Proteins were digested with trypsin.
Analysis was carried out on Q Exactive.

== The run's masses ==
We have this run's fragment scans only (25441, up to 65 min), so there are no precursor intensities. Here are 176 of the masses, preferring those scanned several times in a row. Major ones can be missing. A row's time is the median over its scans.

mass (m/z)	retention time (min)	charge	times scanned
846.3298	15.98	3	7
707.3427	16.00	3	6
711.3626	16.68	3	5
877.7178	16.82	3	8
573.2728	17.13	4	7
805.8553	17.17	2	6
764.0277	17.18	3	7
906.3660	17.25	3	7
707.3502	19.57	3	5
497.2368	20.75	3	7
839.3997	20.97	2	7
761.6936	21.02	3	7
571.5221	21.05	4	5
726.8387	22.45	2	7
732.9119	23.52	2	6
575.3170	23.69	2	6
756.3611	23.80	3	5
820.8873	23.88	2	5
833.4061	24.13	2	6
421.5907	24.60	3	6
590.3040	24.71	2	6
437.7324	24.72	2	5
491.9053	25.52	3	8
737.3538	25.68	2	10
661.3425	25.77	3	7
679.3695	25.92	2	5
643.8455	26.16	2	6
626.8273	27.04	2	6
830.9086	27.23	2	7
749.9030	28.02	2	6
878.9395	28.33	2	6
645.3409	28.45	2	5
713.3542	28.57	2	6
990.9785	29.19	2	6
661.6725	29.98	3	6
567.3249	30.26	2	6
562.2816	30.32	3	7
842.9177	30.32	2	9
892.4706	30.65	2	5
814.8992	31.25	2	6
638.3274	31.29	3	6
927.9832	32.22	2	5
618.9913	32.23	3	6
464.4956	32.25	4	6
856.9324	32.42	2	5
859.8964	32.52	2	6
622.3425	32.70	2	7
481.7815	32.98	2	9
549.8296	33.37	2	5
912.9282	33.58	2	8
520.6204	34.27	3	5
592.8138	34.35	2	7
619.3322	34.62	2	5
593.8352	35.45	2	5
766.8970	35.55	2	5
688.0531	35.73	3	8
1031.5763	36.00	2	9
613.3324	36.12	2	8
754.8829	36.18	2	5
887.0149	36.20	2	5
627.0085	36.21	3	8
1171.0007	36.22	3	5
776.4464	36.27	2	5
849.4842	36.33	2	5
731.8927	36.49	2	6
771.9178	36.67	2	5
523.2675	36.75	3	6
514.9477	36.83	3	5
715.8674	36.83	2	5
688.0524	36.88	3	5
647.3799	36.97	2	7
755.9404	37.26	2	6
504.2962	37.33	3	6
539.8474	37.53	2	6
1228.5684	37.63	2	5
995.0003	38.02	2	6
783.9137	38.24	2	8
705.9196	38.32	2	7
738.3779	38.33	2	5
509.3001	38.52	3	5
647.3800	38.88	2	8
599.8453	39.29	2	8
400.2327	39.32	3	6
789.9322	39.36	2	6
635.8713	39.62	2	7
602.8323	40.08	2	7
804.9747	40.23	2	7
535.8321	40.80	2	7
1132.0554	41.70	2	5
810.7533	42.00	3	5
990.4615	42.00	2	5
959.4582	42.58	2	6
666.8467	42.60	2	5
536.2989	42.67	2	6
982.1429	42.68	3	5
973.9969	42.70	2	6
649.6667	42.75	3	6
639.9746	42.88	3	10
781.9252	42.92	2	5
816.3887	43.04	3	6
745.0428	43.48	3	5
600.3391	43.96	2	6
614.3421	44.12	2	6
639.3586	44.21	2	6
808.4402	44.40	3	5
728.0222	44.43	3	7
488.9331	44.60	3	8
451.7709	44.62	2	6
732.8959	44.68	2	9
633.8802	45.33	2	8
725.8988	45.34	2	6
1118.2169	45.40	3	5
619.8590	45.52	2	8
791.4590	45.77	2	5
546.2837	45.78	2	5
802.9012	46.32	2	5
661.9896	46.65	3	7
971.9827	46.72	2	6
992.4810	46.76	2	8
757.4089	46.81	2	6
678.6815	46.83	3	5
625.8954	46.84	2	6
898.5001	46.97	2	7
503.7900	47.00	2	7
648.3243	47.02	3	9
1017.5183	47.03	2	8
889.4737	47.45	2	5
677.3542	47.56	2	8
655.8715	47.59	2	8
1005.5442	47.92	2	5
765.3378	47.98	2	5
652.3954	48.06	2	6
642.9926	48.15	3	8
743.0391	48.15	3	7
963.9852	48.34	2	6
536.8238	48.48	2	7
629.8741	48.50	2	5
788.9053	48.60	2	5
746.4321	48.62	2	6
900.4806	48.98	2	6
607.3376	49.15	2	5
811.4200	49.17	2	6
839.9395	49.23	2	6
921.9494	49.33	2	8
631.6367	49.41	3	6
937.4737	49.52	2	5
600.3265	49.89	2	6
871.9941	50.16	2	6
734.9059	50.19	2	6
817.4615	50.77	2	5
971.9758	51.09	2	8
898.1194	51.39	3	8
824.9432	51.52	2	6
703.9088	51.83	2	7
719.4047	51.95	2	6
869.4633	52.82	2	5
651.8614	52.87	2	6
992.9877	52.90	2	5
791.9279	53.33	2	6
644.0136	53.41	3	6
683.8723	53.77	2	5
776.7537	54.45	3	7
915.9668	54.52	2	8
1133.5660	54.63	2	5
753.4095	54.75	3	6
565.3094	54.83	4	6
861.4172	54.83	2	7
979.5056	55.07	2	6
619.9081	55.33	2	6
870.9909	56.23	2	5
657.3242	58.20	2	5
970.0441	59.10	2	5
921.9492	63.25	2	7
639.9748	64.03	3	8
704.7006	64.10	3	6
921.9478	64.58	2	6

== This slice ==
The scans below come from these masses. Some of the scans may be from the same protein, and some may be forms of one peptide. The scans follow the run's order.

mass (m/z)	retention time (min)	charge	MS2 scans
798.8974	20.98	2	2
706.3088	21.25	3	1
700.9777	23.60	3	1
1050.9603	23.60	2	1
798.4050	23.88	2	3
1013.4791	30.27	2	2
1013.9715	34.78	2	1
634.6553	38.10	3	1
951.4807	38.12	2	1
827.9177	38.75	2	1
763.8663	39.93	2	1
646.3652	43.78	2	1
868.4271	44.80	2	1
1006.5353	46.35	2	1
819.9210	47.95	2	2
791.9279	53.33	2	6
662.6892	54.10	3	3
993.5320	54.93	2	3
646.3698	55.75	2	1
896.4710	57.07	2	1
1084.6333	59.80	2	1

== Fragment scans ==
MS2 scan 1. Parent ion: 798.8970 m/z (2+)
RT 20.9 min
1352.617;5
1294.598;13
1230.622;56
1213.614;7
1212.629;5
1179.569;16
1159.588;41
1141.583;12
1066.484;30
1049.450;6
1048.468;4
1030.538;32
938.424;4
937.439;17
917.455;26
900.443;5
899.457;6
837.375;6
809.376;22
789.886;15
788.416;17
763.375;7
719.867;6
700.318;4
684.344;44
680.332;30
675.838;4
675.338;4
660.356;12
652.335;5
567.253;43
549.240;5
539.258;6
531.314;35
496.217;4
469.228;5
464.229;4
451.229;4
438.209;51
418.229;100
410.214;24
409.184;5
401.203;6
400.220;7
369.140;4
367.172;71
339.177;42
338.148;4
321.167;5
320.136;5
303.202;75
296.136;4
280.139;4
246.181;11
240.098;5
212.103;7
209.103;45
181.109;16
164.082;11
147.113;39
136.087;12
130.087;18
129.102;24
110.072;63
Match: ASAHAEIEQELN[+0.9840]GVK [secure]
Identified fragments: imm H 110.07; y1-H2O 129.10; y1-NH3 130.09; y1 147.11; internal AH-CO 181.11; internal AH 209.10; b3-H2O 212.10; y2 246.18; internal AHA 280.14; internal SAH 296.14; y3 303.20; internal HAE-H2O 320.14; internal HAE 338.15; a4 339.18; b4 367.17; y4-H2O 400.22; y4-NH3 401.20; internal AHAE 409.18; a5 410.21; y4 418.23; b5 438.21; internal HAEI 451.23; b9(2+) 469.23; y5 531.31; a6 539.26; b6-H2O 549.24; b6 567.25; y6 660.36; y12-H2O(2+) 675.34; y12-NH3(2+) 675.84; b7 680.33; y12(2+) 684.34; y13(2+) 719.87; y14(2+) 763.38; y7 788.42; precursor-H2O(2+) 789.89; b8 809.38; y8-H2O 899.46; y8 917.46; b9 937.44; y9 1030.54; b10-H2O 1048.47; b10-NH3 1049.45; b10 1066.48; y10-H2O 1141.58; y10 1159.59; b11 1179.57; y11 1230.62; b12 1294.60

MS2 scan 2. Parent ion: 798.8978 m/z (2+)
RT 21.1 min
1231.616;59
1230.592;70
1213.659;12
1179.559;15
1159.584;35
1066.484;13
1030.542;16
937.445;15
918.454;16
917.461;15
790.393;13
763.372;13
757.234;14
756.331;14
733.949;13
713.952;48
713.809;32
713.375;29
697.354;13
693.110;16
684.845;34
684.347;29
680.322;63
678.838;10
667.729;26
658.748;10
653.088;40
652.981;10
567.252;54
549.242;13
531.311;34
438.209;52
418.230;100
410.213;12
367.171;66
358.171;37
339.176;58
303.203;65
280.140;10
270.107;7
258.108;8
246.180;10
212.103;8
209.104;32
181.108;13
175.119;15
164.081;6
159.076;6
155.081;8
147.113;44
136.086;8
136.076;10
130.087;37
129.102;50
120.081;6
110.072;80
Same precursor as scan 1 and at about the same time. The peaks in common include that scan's y3, y4, y5, y8, y9, y10, y12(2+) and y14(2+).
Match: ASAHAEIEQELN[+0.9840]GVK [secure]
Identified fragments: imm H 110.07; y1-H2O 129.10; y1-NH3 130.09; y1 147.11; b2 159.08; internal AH-CO 181.11; internal AH 209.10; b3-H2O 212.10; y2 246.18; internal EQ 258.11; internal AHA 280.14; y3 303.20; a4 339.18; b4 367.17; a5 410.21; y4 418.23; b5 438.21; y5 531.31; b6-H2O 549.24; b6 567.25; y12(2+) 684.35; y12(2+)+i 684.85; y14(2+) 763.37; precursor-NH3(2+) 790.39; y8 917.46; b9 937.45; y9 1030.54; b10 1066.48; y10 1159.58; b11 1179.56

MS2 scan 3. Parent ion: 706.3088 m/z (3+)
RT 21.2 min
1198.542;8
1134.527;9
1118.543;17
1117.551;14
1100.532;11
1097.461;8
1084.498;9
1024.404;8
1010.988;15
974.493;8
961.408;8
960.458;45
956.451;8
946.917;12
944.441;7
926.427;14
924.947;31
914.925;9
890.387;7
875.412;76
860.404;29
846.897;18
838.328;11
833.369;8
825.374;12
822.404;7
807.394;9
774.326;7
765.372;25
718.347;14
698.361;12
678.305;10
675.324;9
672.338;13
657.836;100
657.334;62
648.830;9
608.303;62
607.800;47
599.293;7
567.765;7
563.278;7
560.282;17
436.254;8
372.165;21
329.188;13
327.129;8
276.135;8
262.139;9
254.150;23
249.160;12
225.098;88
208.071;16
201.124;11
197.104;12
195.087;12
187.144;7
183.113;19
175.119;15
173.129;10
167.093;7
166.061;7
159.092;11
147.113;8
Match: SHFQSLQQHWDANEM[+15.9949]DK [probable]
Identified fragments: y1 147.11; imm W 159.09; a2 197.10; b2 225.10; y2 262.14; b3 372.17; y7-CH4SO 774.33; y7 838.33; y15(2+) 946.92; b8 956.45; y8 1024.40; y9-CH4SO 1097.46

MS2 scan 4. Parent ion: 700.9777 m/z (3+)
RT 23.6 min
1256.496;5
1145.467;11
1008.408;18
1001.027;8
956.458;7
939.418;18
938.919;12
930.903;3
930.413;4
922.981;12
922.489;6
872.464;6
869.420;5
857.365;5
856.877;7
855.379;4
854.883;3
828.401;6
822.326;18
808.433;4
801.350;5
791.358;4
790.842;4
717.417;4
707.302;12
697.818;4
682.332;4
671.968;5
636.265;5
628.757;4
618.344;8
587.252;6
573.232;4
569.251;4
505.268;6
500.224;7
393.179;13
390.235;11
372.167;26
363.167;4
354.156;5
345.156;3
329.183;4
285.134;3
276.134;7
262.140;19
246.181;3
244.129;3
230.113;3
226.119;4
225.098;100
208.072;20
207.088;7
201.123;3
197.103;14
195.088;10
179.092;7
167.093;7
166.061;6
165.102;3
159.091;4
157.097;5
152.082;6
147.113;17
Relative to scan 3, this peptide measures about 15.99 Da lighter. The peaks in common include scan 3's b2, b3, b8, y1 and y2. Moved by the same mass, divided by the ion's charge: scan 3's y7 to 822.33, y8 to 1008.41, y15(2+) to 938.92.
Match: SHFQSLQQHWDANEMDK [secure]
Identified fragments: y1 147.11; imm W 159.09; a2 197.10; internal SL 201.12; b2-H2O 207.09; b2 225.10; y2-H2O 244.13; y2 262.14; internal FQ 276.13; internal HF 285.13; internal QSL 329.18; internal FQS-H2O 345.16; y6(2+) 354.16; internal FQS 363.17; b3 372.17; y3 393.18; b4 500.22; b5-H2O 569.25; y9(2+) 573.23; b5 587.25; y10-NH3(2+) 628.76; y5 636.27; y16(3+) 671.97; b6-H2O 682.33; b11(2+) 697.82; y6 707.30; y13(2+) 801.35; y7 822.33; b7 828.40; b14(2+) 854.88; b14(2+)+i 855.38; y14-NH3(2+) 856.88; y15(2+) 938.92; y15(2+)+i 939.42; b8 956.46; y8 1008.41; y9 1145.47; y10-NH3 1256.50

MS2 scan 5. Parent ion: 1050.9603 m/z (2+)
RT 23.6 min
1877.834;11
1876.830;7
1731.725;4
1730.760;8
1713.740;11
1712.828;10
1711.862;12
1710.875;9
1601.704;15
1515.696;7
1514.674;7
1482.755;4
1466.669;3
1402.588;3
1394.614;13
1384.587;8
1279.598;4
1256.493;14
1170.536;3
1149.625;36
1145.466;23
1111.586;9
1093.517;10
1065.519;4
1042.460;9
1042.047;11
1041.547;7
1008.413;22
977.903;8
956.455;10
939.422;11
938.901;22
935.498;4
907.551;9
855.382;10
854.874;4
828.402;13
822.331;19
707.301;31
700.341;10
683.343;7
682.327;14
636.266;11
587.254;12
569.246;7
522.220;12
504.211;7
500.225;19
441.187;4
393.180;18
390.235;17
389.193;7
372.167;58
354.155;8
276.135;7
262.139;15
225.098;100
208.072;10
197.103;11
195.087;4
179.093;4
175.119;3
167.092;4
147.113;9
The same neutral mass as scan 4, in a different charge state and at about the same time. Recurring here: that scan's y1, y2, y3, y5, y6, y7, y8 and y9.
Match: SHFQSLQQHWDANEMDK [secure]
Identified fragments: y1 147.11; a2 197.10; b2 225.10; y2 262.14; internal FQ 276.14; b3-H2O 354.16; b3 372.17; y3 393.18; b4 500.23; y4-H2O 504.21; y4 522.22; b5-H2O 569.25; b5 587.25; y5 636.27; b6-H2O 682.33; b6 700.34; y6 707.30; y7 822.33; b7 828.40; b14(2+) 854.87; b8-NH3 939.42; b8 956.46; b16(2+) 977.90; y8 1008.41; precursor-NH3(2+) 1042.46; a9 1065.52; b9 1093.52; y9 1145.47; y10-NH3 1256.49; b10 1279.60; b11 1394.61; y12 1514.67; y13 1601.70; y15 1876.83; y15+i 1877.83

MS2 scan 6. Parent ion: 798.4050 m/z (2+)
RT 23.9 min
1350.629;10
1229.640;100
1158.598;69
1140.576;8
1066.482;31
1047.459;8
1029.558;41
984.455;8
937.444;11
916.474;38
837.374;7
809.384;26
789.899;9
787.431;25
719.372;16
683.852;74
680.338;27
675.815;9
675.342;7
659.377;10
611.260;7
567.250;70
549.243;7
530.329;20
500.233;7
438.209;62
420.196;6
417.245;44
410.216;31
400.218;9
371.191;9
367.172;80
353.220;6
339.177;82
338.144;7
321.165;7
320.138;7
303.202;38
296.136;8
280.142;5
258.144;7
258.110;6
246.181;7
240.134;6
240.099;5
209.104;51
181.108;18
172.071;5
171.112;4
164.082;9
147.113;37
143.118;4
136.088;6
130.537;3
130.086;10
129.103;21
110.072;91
Compared with scan 1, this peptide measures about 0.98 Da lighter. The peaks in common include scan 1's b6, b7, b8, b9, b10, y1, y2 and y3. Moved by the same mass: that scan's y4 to 417.25, y5 to 530.33, y6 to 659.38, y7 to 787.43, y8 to 916.47.
Match: ASAHAEIEQELNGVK [secure]
Identified fragments: imm H 110.07; y1-H2O 129.10; y1-NH3 130.09; y1 147.11; internal NG 172.07; internal AH-CO 181.11; internal AH 209.10; internal EQ-H2O 240.10; y2 246.18; internal EQ 258.11; internal AHA 280.14; internal SAH 296.14; y3 303.20; internal HAE-H2O 320.14; internal HAE 338.14; a4 339.18; b4 367.17; internal IEQ 371.19; y4-NH3 400.22; a5 410.22; y4 417.25; b5-H2O 420.20; b5 438.21; internal EIEQ 500.23; y5 530.33; b6-H2O 549.24; b6 567.25; y6 659.38; y12-NH3(2+) 675.34; b13(2+) 675.82; b7 680.34; y12(2+) 683.85; y13(2+) 719.37; y7 787.43; precursor-NH3(2+) 789.90; b8 809.38; y8 916.47; b9 937.44; y9 1029.56; b10 1066.48; y10 1158.60; y11 1229.64; b13 1350.63

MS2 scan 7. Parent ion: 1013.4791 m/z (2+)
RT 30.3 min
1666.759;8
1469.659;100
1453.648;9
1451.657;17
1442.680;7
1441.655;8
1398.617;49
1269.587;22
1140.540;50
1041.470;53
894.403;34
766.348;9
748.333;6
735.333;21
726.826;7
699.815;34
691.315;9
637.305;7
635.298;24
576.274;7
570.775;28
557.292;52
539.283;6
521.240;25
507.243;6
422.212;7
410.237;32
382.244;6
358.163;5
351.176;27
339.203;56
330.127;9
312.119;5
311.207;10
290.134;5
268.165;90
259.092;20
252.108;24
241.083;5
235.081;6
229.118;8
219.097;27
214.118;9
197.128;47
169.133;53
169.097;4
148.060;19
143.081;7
Match: NHVAGGTEQFVEEAPVAAAE [secure]
Identified fragments: internal AA 143.08; y1 148.06; internal AP 169.10; internal PV-CO 169.13; internal PV 197.13; internal AAA 214.12; y2 219.10; internal VE 229.12; b2-NH3 235.08; internal EE-H2O 241.08; b2 252.11; internal EE 259.09; internal APV 268.17; y3 290.13; internal EEA-H2O 312.12; internal EEA 330.13; internal APVA 339.20; b3 351.18; internal VEE 358.16; internal PVAAA 410.24; b4 422.21; b10(2+) 521.24; y6-H2O 539.28; y6 557.29; b11(2+) 570.78; b12(2+) 635.30; b7 637.31; b13(2+) 699.82; b14-NH3(2+) 726.83; b14(2+) 735.33; b8-H2O 748.33; b8 766.35; b9 894.40; b10 1041.47; b11 1140.54; b12 1269.59; b13 1398.62; b14-H2O 1451.66; b14 1469.66

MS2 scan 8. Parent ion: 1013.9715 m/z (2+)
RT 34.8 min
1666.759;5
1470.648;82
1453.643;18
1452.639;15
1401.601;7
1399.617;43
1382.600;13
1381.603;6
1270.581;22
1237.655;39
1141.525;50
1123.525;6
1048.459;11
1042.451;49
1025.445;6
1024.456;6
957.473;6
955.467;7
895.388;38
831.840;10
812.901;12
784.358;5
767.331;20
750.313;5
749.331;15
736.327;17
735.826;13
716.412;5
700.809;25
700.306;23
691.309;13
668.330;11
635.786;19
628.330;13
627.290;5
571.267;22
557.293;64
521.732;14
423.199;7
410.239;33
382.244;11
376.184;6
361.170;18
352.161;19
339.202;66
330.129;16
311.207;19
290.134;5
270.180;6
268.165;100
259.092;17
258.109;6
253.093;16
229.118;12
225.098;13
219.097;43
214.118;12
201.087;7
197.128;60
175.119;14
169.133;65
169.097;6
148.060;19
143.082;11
Compared with scan 7, the neutral mass is about 0.98 Da heavier. The peaks in common include that scan's y1, y2, y3 and y6. Moved by the same mass: that scan's b2 to 253.09, b3 to 352.16, b4 to 423.20, b8 to 767.33, b9 to 895.39.
Match: N[+0.9840]HVAGGTEQFVEEAPVAAAE [secure]
Identified fragments: internal AA 143.08; y1 148.06; internal AP 169.10; internal PV-CO 169.13; internal PV 197.13; y2-H2O 201.09; internal AAA 214.12; y2 219.10; a2 225.10; internal VE 229.12; b2 253.09; internal EQ 258.11; internal EE 259.09; internal APV 268.17; y3 290.13; internal EEA 330.13; internal APVA 339.20; b3 352.16; y4 361.17; internal FVE 376.18; internal PVAAA 410.24; b4 423.20; b10(2+) 521.73; y6 557.29; b11(2+) 571.27; y7 628.33; b12(2+) 635.79; b13-H2O(2+) 691.31; b13(2+) 700.31; b13(2+)+i 700.81; b14(2+) 735.83; b14(2+)+i 736.33; b8 767.33; b15(2+) 784.36; b9 895.39; b10-H2O 1024.46; b10 1042.45; b11-H2O 1123.53; b11 1141.53; b13-H2O 1381.60; b13 1399.62; b14-H2O 1452.64; b14-H2O+i 1453.64; b14 1470.65; b16 1666.76

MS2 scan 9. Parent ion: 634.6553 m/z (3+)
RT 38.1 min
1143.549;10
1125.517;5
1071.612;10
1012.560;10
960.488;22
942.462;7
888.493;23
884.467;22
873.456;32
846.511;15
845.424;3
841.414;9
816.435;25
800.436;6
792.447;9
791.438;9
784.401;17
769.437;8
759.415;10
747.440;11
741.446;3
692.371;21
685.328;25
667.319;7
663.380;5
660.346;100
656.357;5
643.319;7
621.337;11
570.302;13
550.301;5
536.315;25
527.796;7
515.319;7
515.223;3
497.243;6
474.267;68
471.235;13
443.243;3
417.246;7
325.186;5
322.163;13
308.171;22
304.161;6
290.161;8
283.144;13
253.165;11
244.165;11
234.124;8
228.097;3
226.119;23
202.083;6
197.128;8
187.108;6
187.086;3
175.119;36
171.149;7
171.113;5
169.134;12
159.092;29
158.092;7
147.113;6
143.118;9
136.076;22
Match: GLHYVDVGTSGGVWGLER [secure]
Identified fragments: imm Y 136.08; a2 143.12; y1-NH3 158.09; imm W 159.09; b2 171.11; y1 175.12; internal SGG 202.08; b3-H2O 290.16; y2 304.16; b3 308.17; y5-NH3(2+) 322.16; y3 417.25; a4 443.24; b4 471.24; y4 474.27; internal HYVD 515.22; b5 570.30; y5-NH3 643.32; y5 660.35; b6-H2O 667.32; b6 685.33; y6 759.42; b7 784.40; y7 816.44; b8 841.41; y8 873.46; b9 942.46; y9 960.49; b12 1143.55
Probably co-isolated: LRPMTGLDKPVAAFLDR (3+, m/z 634.02): y4 550.30; y5 621.34; b6 656.36; y6 692.37; b7 769.44; y7 791.44; b8 884.47; y8 888.49; b9 1012.56

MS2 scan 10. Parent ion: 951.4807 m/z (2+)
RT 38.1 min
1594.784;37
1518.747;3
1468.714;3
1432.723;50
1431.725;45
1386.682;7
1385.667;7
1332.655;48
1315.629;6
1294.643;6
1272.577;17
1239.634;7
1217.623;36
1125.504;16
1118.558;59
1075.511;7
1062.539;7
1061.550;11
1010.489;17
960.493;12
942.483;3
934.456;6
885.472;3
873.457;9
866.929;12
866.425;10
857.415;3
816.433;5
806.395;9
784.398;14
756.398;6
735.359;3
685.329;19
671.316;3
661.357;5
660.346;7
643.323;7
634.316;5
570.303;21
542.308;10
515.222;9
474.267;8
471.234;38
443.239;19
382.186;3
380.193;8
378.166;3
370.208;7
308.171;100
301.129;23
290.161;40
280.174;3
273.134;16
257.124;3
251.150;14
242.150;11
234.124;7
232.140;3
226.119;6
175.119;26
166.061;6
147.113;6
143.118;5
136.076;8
The same neutral mass as scan 9, at another charge and at about the same time. Recurring here: scan 9's b6, b7, y1, y4, y5, y7, y8 and y9.
Match: GLHYVDVGTSGGVWGLER [secure]
Identified fragments: imm Y 136.08; a2 143.12; y1 175.12; internal LH 251.15; internal HY-CO 273.13; a3 280.17; b3-H2O 290.16; internal HY 301.13; b3 308.17; internal YVD 378.17; a4 443.24; b4 471.23; y4 474.27; internal HYVD 515.22; a5 542.31; b5 570.30; y5-NH3 643.32; y5 660.35; b6 685.33; a7 756.40; b7 784.40; y7 816.43; y16-H2O(2+) 857.42; y16(2+) 866.43; y16(2+)+i 866.93; y8 873.46; y9 960.49; y11 1118.56; y12 1217.62; y13-NH3 1315.63; y13 1332.66; y14 1431.73; y14+i 1432.72; y15 1594.78

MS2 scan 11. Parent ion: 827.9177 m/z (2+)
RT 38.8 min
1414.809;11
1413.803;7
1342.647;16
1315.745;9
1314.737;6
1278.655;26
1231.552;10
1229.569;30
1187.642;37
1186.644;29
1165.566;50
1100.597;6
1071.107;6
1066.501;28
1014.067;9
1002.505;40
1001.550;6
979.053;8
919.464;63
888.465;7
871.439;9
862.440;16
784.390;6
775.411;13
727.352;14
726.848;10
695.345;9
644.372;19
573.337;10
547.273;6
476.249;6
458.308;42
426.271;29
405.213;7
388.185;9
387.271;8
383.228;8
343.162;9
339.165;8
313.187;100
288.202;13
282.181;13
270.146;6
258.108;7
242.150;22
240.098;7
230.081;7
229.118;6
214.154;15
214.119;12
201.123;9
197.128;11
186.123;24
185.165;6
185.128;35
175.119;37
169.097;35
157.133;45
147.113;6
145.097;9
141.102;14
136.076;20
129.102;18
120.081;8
Match: AIQLYM[+15.9949]GSMADAVIR [secure]
Identified fragments: imm Y 136.08; a2 157.13; y1 175.12; b2 185.13; internal IQ-CO 214.15; internal IQ 242.15; internal ADA 258.11; y2 288.20; b3 313.19; y3 387.27; internal QLY 405.21; b4 426.27; y4 458.31; y5 573.34; y6 644.37; y13-H2O(2+) 726.85; y13-H2O(2+)+i 727.35; y7 775.41; y8 862.44; y9 919.46; y10-CH4SO 1002.51; y10 1066.50; y11-CH4SO 1165.57; y11 1229.57; y12-CH4SO 1278.66; y12 1342.65

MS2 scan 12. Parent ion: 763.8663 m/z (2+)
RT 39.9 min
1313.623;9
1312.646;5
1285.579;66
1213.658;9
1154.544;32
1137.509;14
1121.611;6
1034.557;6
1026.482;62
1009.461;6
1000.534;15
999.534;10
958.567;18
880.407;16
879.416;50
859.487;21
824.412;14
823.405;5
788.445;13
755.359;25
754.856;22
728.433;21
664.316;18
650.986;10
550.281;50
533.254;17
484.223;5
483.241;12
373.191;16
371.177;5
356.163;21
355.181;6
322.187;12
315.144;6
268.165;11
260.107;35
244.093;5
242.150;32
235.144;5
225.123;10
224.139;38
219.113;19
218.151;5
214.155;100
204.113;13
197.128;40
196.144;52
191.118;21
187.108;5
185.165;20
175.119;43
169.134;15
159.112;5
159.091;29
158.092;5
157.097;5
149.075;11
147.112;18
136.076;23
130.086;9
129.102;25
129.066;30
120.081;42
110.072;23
Match: QIMQFNTNPMFR [secure]
Identified fragments: imm F 120.08; y1-NH3 158.09; y1 175.12; a2 214.16; b2-H2O 224.14; b2-NH3 225.12; b2 242.15; internal MQ 260.11; y2 322.19; b3-H2O 355.18; b3-NH3 356.16; b3 373.19; b4-H2O 483.24; b4-NH3 484.22; y4-NH3 533.25; y4 550.28; precursor-H2O(2+) 754.86; precursor-NH3(2+) 755.36; y7 879.42; y8-NH3 1009.46; y8 1026.48; y9-NH3 1137.51; y9 1154.54; y10 1285.58

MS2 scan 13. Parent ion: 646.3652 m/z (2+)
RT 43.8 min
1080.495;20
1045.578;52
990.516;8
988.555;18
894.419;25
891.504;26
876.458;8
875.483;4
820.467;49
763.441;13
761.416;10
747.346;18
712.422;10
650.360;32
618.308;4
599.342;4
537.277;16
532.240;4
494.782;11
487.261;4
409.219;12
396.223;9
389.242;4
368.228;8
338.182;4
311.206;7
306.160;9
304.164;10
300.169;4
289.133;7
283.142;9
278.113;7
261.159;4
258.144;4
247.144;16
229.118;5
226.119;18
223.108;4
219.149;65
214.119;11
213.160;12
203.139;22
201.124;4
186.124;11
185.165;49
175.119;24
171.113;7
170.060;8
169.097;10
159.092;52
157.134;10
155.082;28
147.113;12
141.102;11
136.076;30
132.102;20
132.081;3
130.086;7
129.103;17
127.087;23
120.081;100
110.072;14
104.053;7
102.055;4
Match: FVGPAGLLQAYR [probable]
Identified fragments: imm F 120.08; internal GP-CO 127.09; imm Y 136.08; internal PA-CO 141.10; internal GP 155.08; internal PA 169.10; internal GL 171.11; y1 175.12; a2 219.15; internal GPA 226.12; b2 247.14; internal GPAG 283.14; b3 304.16; y2 338.18; y3 409.22; y9(2+) 494.78; y4 537.28; y5 650.36; y6 763.44; y7 820.47; y8 891.50; y9 988.56; y10 1045.58

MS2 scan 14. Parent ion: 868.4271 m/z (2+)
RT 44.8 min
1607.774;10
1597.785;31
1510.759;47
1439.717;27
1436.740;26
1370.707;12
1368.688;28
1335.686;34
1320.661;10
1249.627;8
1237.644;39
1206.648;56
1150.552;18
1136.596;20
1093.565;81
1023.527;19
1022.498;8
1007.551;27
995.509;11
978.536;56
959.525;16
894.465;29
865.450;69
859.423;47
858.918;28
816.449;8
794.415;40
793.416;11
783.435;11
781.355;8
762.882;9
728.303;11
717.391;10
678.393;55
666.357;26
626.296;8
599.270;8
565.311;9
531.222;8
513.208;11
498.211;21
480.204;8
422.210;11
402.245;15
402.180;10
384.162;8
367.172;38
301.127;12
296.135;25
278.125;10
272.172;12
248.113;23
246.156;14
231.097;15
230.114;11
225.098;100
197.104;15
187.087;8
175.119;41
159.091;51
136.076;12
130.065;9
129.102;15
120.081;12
Match: HSAAMTEITDYLGLGR selected as M+1 [secure]
Identified fragments: imm Y 136.08; y1 175.12; a2 197.10; b2 225.10; internal SAA 230.11; internal TE 231.10; b3-H2O 278.13; b3 296.14; b4 367.17; y4 402.25; b5-H2O 480.20; b5 498.21; y6 678.39; b7 728.30; y7 793.42; y7+i 794.42; precursor-H2O(2+) 858.92; precursor-NH3(2+) 859.42; y8 894.47; y9 1007.55; y10 1136.60; y11 1237.64; y12 1368.69; y13 1439.72; y14 1510.76; y15 1597.79

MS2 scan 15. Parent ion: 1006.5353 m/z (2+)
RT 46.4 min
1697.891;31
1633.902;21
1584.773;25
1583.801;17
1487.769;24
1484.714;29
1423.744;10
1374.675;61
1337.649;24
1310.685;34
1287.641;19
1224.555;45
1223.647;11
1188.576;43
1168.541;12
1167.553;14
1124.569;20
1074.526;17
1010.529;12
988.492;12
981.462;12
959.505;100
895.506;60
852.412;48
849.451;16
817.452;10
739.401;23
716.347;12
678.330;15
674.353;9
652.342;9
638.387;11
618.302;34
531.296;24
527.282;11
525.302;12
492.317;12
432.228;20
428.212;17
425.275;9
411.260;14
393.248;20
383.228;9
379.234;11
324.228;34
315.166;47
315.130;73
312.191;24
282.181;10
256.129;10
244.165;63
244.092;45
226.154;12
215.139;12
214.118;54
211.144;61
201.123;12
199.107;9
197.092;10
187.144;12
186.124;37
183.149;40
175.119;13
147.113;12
Match: NVTPLLSVNDPSLMVGMPK [secure]
Identified fragments: y1 147.11; a2 186.12; b2-NH3 197.09; b2 214.12; y2-H2O 226.15; y2 244.17; internal TPL 312.19; b3 315.17; internal PLL 324.23; internal VTPL 411.26; internal TPLL 425.28; y4 432.23; b5 525.30; y5 531.30; b6 638.39; y16(2+) 849.45; y9 959.51; y10 1074.53; y11 1188.58; y12 1287.64; y13 1374.68; y14 1487.77; y16 1697.89

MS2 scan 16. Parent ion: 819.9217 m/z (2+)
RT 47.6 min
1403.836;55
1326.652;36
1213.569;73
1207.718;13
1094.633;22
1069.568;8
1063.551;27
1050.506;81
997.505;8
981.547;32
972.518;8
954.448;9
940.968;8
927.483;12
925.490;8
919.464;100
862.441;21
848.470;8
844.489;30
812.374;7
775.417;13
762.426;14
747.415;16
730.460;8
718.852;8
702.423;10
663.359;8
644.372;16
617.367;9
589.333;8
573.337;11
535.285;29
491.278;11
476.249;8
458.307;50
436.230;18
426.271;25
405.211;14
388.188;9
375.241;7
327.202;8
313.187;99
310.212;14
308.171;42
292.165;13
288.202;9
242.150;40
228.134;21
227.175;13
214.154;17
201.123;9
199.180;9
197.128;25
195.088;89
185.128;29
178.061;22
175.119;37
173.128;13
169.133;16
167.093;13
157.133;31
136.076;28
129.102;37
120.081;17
Relative to scan 11, this peptide measures about 15.99 Da lighter. Shared peaks include scan 11's y1, y2, y4, y5, y6, y7, y8 and y9. Shifted by that mass: scan 11's y10 to 1050.51, y11 to 1213.57, y12 to 1326.65.
Match: AIQLYMGSMADAVIR [secure]
Identified fragments: imm Y 136.08; a2 157.13; y1 175.12; b2 185.13; internal IQ-CO 214.15; internal IQ 242.15; y2 288.20; b3 313.19; internal QLY 405.21; b4 426.27; y4 458.31; y5 573.34; b5 589.33; y6 644.37; y13-H2O(2+) 718.85; y7 775.42; y8 862.44; y9 919.46; y10 1050.51; y11 1213.57; y12 1326.65

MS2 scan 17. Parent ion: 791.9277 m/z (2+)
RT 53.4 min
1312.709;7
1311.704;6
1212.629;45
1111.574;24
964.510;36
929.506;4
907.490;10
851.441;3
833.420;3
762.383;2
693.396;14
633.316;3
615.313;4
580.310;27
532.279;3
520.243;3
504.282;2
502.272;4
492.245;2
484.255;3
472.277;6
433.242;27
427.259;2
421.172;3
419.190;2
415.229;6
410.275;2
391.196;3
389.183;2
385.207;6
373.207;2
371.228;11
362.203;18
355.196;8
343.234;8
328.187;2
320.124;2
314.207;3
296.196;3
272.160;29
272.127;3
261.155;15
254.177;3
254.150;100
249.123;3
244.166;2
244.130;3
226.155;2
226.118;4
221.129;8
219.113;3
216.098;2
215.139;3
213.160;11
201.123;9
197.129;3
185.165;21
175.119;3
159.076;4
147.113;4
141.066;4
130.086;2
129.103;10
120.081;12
Match: GTLVTFGDVLFATNK [secure]
Identified fragments: imm F 120.08; y1-H2O 129.10; y1-NH3 130.09; b2-H2O 141.07; y1 147.11; b2 159.08; internal LV-CO 185.17; internal TL-H2O 197.13; internal VT 201.12; internal LV 213.16; internal TL 215.14; internal TN 216.10; internal FA 219.11; internal TF-CO 221.13; y2-NH3 244.13; a3 244.17; internal TF 249.12; b3-H2O 254.15; y2 261.16; b3 272.16; internal TLV-H2O 296.20; internal TLV 314.21; internal FGD 320.12; internal DVL 328.19; a4 343.23; y3 362.20; b4 371.23; internal GDVL 385.21; y4-H2O 415.23; internal FGDV 419.19; internal TFGD 421.17; y4 433.24; b5 472.28; y5 580.31; y6 693.40; y8 907.49; y9 964.51; y10 1111.57; y11 1212.63; y12 1311.70; y12+i 1312.71

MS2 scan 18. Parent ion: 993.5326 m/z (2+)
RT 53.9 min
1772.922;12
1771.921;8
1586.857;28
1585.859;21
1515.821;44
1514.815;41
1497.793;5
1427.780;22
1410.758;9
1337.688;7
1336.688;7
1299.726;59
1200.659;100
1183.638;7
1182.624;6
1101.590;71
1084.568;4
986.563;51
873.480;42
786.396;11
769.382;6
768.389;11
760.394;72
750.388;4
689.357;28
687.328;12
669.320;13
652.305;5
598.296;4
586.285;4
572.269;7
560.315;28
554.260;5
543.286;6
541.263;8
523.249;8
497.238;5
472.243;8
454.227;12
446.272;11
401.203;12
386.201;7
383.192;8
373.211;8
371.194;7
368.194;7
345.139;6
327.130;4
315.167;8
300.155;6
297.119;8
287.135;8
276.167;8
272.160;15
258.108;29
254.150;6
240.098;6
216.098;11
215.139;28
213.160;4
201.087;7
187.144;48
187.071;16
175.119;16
Match: TLGEASQVVDLLAENGLSR[+14.0157] [outside chance]
Identified fragments: internal GE 187.07; a2 187.14; internal EA 201.09; b2 215.14; internal SQ 216.10; internal GEA-H2O 240.10; b3-H2O 254.15; internal GEA 258.11; b3 272.16; y2 276.17; internal ASQ 287.14; internal LGE 300.16; internal SQV 315.17; internal GEAS 345.14; internal LGEA 371.19; a4 373.21; b4-H2O 383.19; internal ASQV 386.20; b4 401.20; y4 446.27; b5-H2O 454.23; b5 472.24; b6-H2O 541.26; y5-NH3 543.29; y5 560.32; b7-H2O 669.32; b7 687.33; y6 689.36; y7 760.39; b8-H2O 768.39; b8 786.40; y8 873.48; y9 986.56; y10-NH3 1084.57; y10 1101.59; y11-NH3 1183.64; y11 1200.66; y12 1299.73; y13-NH3 1410.76; y13 1427.78; y14-NH3 1497.79; y14 1514.82; y14+i 1515.82; y15 1585.86; y15+i 1586.86; y17 1771.92; y17+i 1772.92

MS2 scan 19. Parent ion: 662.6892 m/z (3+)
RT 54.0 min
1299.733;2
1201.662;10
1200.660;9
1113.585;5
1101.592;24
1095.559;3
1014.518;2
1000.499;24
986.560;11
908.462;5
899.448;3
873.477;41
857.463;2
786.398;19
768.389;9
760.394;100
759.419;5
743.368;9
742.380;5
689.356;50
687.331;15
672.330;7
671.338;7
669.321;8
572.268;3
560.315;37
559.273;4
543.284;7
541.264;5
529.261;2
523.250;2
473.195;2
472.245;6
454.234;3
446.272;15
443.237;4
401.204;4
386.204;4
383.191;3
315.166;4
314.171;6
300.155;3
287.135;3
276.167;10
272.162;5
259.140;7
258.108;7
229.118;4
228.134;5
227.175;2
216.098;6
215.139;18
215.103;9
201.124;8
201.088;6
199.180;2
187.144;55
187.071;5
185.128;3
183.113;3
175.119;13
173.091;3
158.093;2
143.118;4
Match: TLGEASQVVDLLAENGLSR[+14.0157] [outside chance]
Identified fragments: internal EA-CO 173.09; internal LS-H2O 183.11; internal LA 185.13; internal GE 187.07; a2 187.14; internal LL-CO 199.18; internal EA 201.09; internal LS 201.12; internal VD 215.10; b2 215.14; internal SQ 216.10; internal LL 227.18; internal QV 228.13; internal DL 229.12; internal GEA 258.11; y2-NH3 259.14; b3 272.16; y2 276.17; internal ASQ 287.14; internal LGE 300.16; internal VVD 314.17; internal SQV 315.17; b4-H2O 383.19; internal ASQV 386.20; b4 401.20; y4 446.27; b5-H2O 454.23; b5 472.25; b6-H2O 541.26; y5-NH3 543.28; b6 559.27; y5 560.32; b7-H2O 669.32; y6-H2O 671.34; y6-NH3 672.33; b7 687.33; y6 689.36; y7-H2O 742.38; y7-NH3 743.37; y7 760.39; b8-H2O 768.39; b8 786.40; y8 873.48; y9 986.56; b10 1000.50; b11-H2O 1095.56; y10 1101.59; b11 1113.59; y11 1200.66; y11+i 1201.66; y12 1299.73

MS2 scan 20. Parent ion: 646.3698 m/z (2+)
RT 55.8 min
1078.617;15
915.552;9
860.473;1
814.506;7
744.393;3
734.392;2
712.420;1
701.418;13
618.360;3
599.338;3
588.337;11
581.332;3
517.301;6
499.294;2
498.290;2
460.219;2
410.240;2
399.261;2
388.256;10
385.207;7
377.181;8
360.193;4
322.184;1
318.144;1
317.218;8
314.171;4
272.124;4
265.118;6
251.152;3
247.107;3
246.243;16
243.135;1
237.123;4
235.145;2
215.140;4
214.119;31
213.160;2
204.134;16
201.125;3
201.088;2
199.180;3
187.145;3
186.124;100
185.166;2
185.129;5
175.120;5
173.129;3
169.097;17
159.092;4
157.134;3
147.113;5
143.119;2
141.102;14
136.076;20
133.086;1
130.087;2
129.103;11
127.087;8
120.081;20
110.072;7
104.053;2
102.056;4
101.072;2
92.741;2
Match: NVYTLLAEAIGK [probable]
Identified fragments: imm E 102.06; y1-H2O 129.10; y1-NH3 130.09; imm Y 136.08; y1 147.11; internal LA-CO 157.13; internal LA 185.13; a2 186.12; internal TL-CO 187.15; internal AE 201.09; y2 204.13; b2 214.12; internal TL 215.14; internal YT-CO 237.12; internal YT-H2O 247.11; internal YT 265.12; internal AEA 272.12; internal LAE 314.17; y3 317.22; b3 377.18; internal LAEA 385.21; y4 388.26; internal TLLA 399.26; b4-H2O 460.22; y5-H2O 499.29; y5 517.30; y6 588.34; y7 701.42; y8 814.51; y9 915.55; y10 1078.62

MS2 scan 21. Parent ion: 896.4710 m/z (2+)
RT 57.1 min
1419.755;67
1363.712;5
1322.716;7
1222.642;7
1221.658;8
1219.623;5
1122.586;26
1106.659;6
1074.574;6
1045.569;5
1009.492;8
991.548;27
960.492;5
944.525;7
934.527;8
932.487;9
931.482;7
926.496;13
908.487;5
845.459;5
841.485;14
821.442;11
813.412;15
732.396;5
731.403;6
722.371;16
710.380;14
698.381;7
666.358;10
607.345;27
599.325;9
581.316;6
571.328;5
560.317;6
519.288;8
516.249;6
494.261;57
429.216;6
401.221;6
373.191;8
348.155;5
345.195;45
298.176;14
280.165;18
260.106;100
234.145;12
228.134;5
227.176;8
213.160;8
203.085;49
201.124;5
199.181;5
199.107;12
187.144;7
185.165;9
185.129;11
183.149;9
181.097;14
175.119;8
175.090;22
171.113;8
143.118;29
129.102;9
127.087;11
Match: AMGIPTVMGLVDLPYSK [secure]
Identified fragments: y1-H2O 129.10; internal GI-CO 143.12; internal GI 171.11; a2 175.09; internal PT-H2O 181.10; internal LV-CO 185.17; internal PT 199.11; internal TV 201.12; b2 203.09; internal LV 213.16; y2 234.15; b3 260.11; internal PTV-H2O 280.17; internal PTV 298.18; a4 345.20; internal PYS 348.16; b4 373.19; internal VMGL 401.22; internal PTVM 429.22; y4 494.26; internal PTVMGL 599.33; y5 607.35; y13(2+) 710.38; y6 722.37; y7 821.44; y8 934.53; y9 991.55; y10 1122.59; y11 1221.66; y13 1419.76

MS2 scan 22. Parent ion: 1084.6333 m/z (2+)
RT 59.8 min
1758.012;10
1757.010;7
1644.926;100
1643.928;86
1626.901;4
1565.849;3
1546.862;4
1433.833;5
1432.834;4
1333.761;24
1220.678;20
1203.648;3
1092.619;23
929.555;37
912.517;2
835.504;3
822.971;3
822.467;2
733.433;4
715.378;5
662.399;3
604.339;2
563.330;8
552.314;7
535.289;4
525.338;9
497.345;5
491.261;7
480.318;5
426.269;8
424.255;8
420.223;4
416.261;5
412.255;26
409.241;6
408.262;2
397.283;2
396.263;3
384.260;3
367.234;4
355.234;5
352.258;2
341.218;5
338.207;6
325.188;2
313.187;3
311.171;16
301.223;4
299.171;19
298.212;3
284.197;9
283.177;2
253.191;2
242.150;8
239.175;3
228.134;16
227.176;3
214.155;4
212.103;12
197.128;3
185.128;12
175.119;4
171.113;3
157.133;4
Match: IAVQLPNVLQYPVAVFGAIR [secure]
Identified fragments: a2 157.13; internal AV 171.11; y1 175.12; b2 185.13; internal PV 197.13; internal PN 212.10; internal QL-CO 214.16; internal VQ 228.13; internal QL 242.15; b3 284.20; internal AVQ 299.17; internal PNV 311.17; internal LPN 325.19; internal VQL 341.22; internal PVAV 367.23; a4 384.26; b4 412.26; y4 416.26; internal LPNV 424.26; a5 497.35; b5 525.34; internal PNVLQ 552.31; y5 563.33; y6 662.40; internal PNVLQY 715.38; y7 733.43; y15(2+) 822.47; y15(2+)+i 822.97; b8 835.50; y9 929.56; y10 1092.62; y11-NH3 1203.65; y11 1220.68; y12 1333.76; y13 1432.83; y13+i 1433.83; y14 1546.86; y15-NH3 1626.90; y15 1643.93; y15+i 1644.93; y16 1757.01; y16+i 1758.01

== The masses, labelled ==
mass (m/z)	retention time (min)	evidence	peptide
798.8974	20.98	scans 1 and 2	ASAHAEIEQELN[+0.9840]GVK
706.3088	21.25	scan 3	SHFQSLQQHWDANEM[+15.9949]DK
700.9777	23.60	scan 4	SHFQSLQQHWDANEMDK
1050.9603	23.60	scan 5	SHFQSLQQHWDANEMDK
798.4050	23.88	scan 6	ASAHAEIEQELNGVK
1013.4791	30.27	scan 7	NHVAGGTEQFVEEAPVAAAE
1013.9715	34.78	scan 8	N[+0.9840]HVAGGTEQFVEEAPVAAAE
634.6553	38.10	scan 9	GLHYVDVGTSGGVWGLER
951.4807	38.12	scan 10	GLHYVDVGTSGGVWGLER
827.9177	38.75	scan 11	AIQLYM[+15.9949]GSMADAVIR
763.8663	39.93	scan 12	QIMQFNTNPMFR
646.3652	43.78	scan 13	FVGPAGLLQAYR
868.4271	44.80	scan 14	HSAAMTEITDYLGLGR selected as M+1
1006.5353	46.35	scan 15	NVTPLLSVNDPSLMVGMPK
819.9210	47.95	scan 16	AIQLYMGSMADAVIR
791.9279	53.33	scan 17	GTLVTFGDVLFATNK
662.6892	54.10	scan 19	TLGEASQVVDLLAENGLSR[+14.0157] (only a guess)
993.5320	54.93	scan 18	TLGEASQVVDLLAENGLSR[+14.0157] (only a guess)
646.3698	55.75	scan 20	NVYTLLAEAIGK
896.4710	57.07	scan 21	AMGIPTVMGLVDLPYSK
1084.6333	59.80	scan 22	IAVQLPNVLQYPVAVFGAIR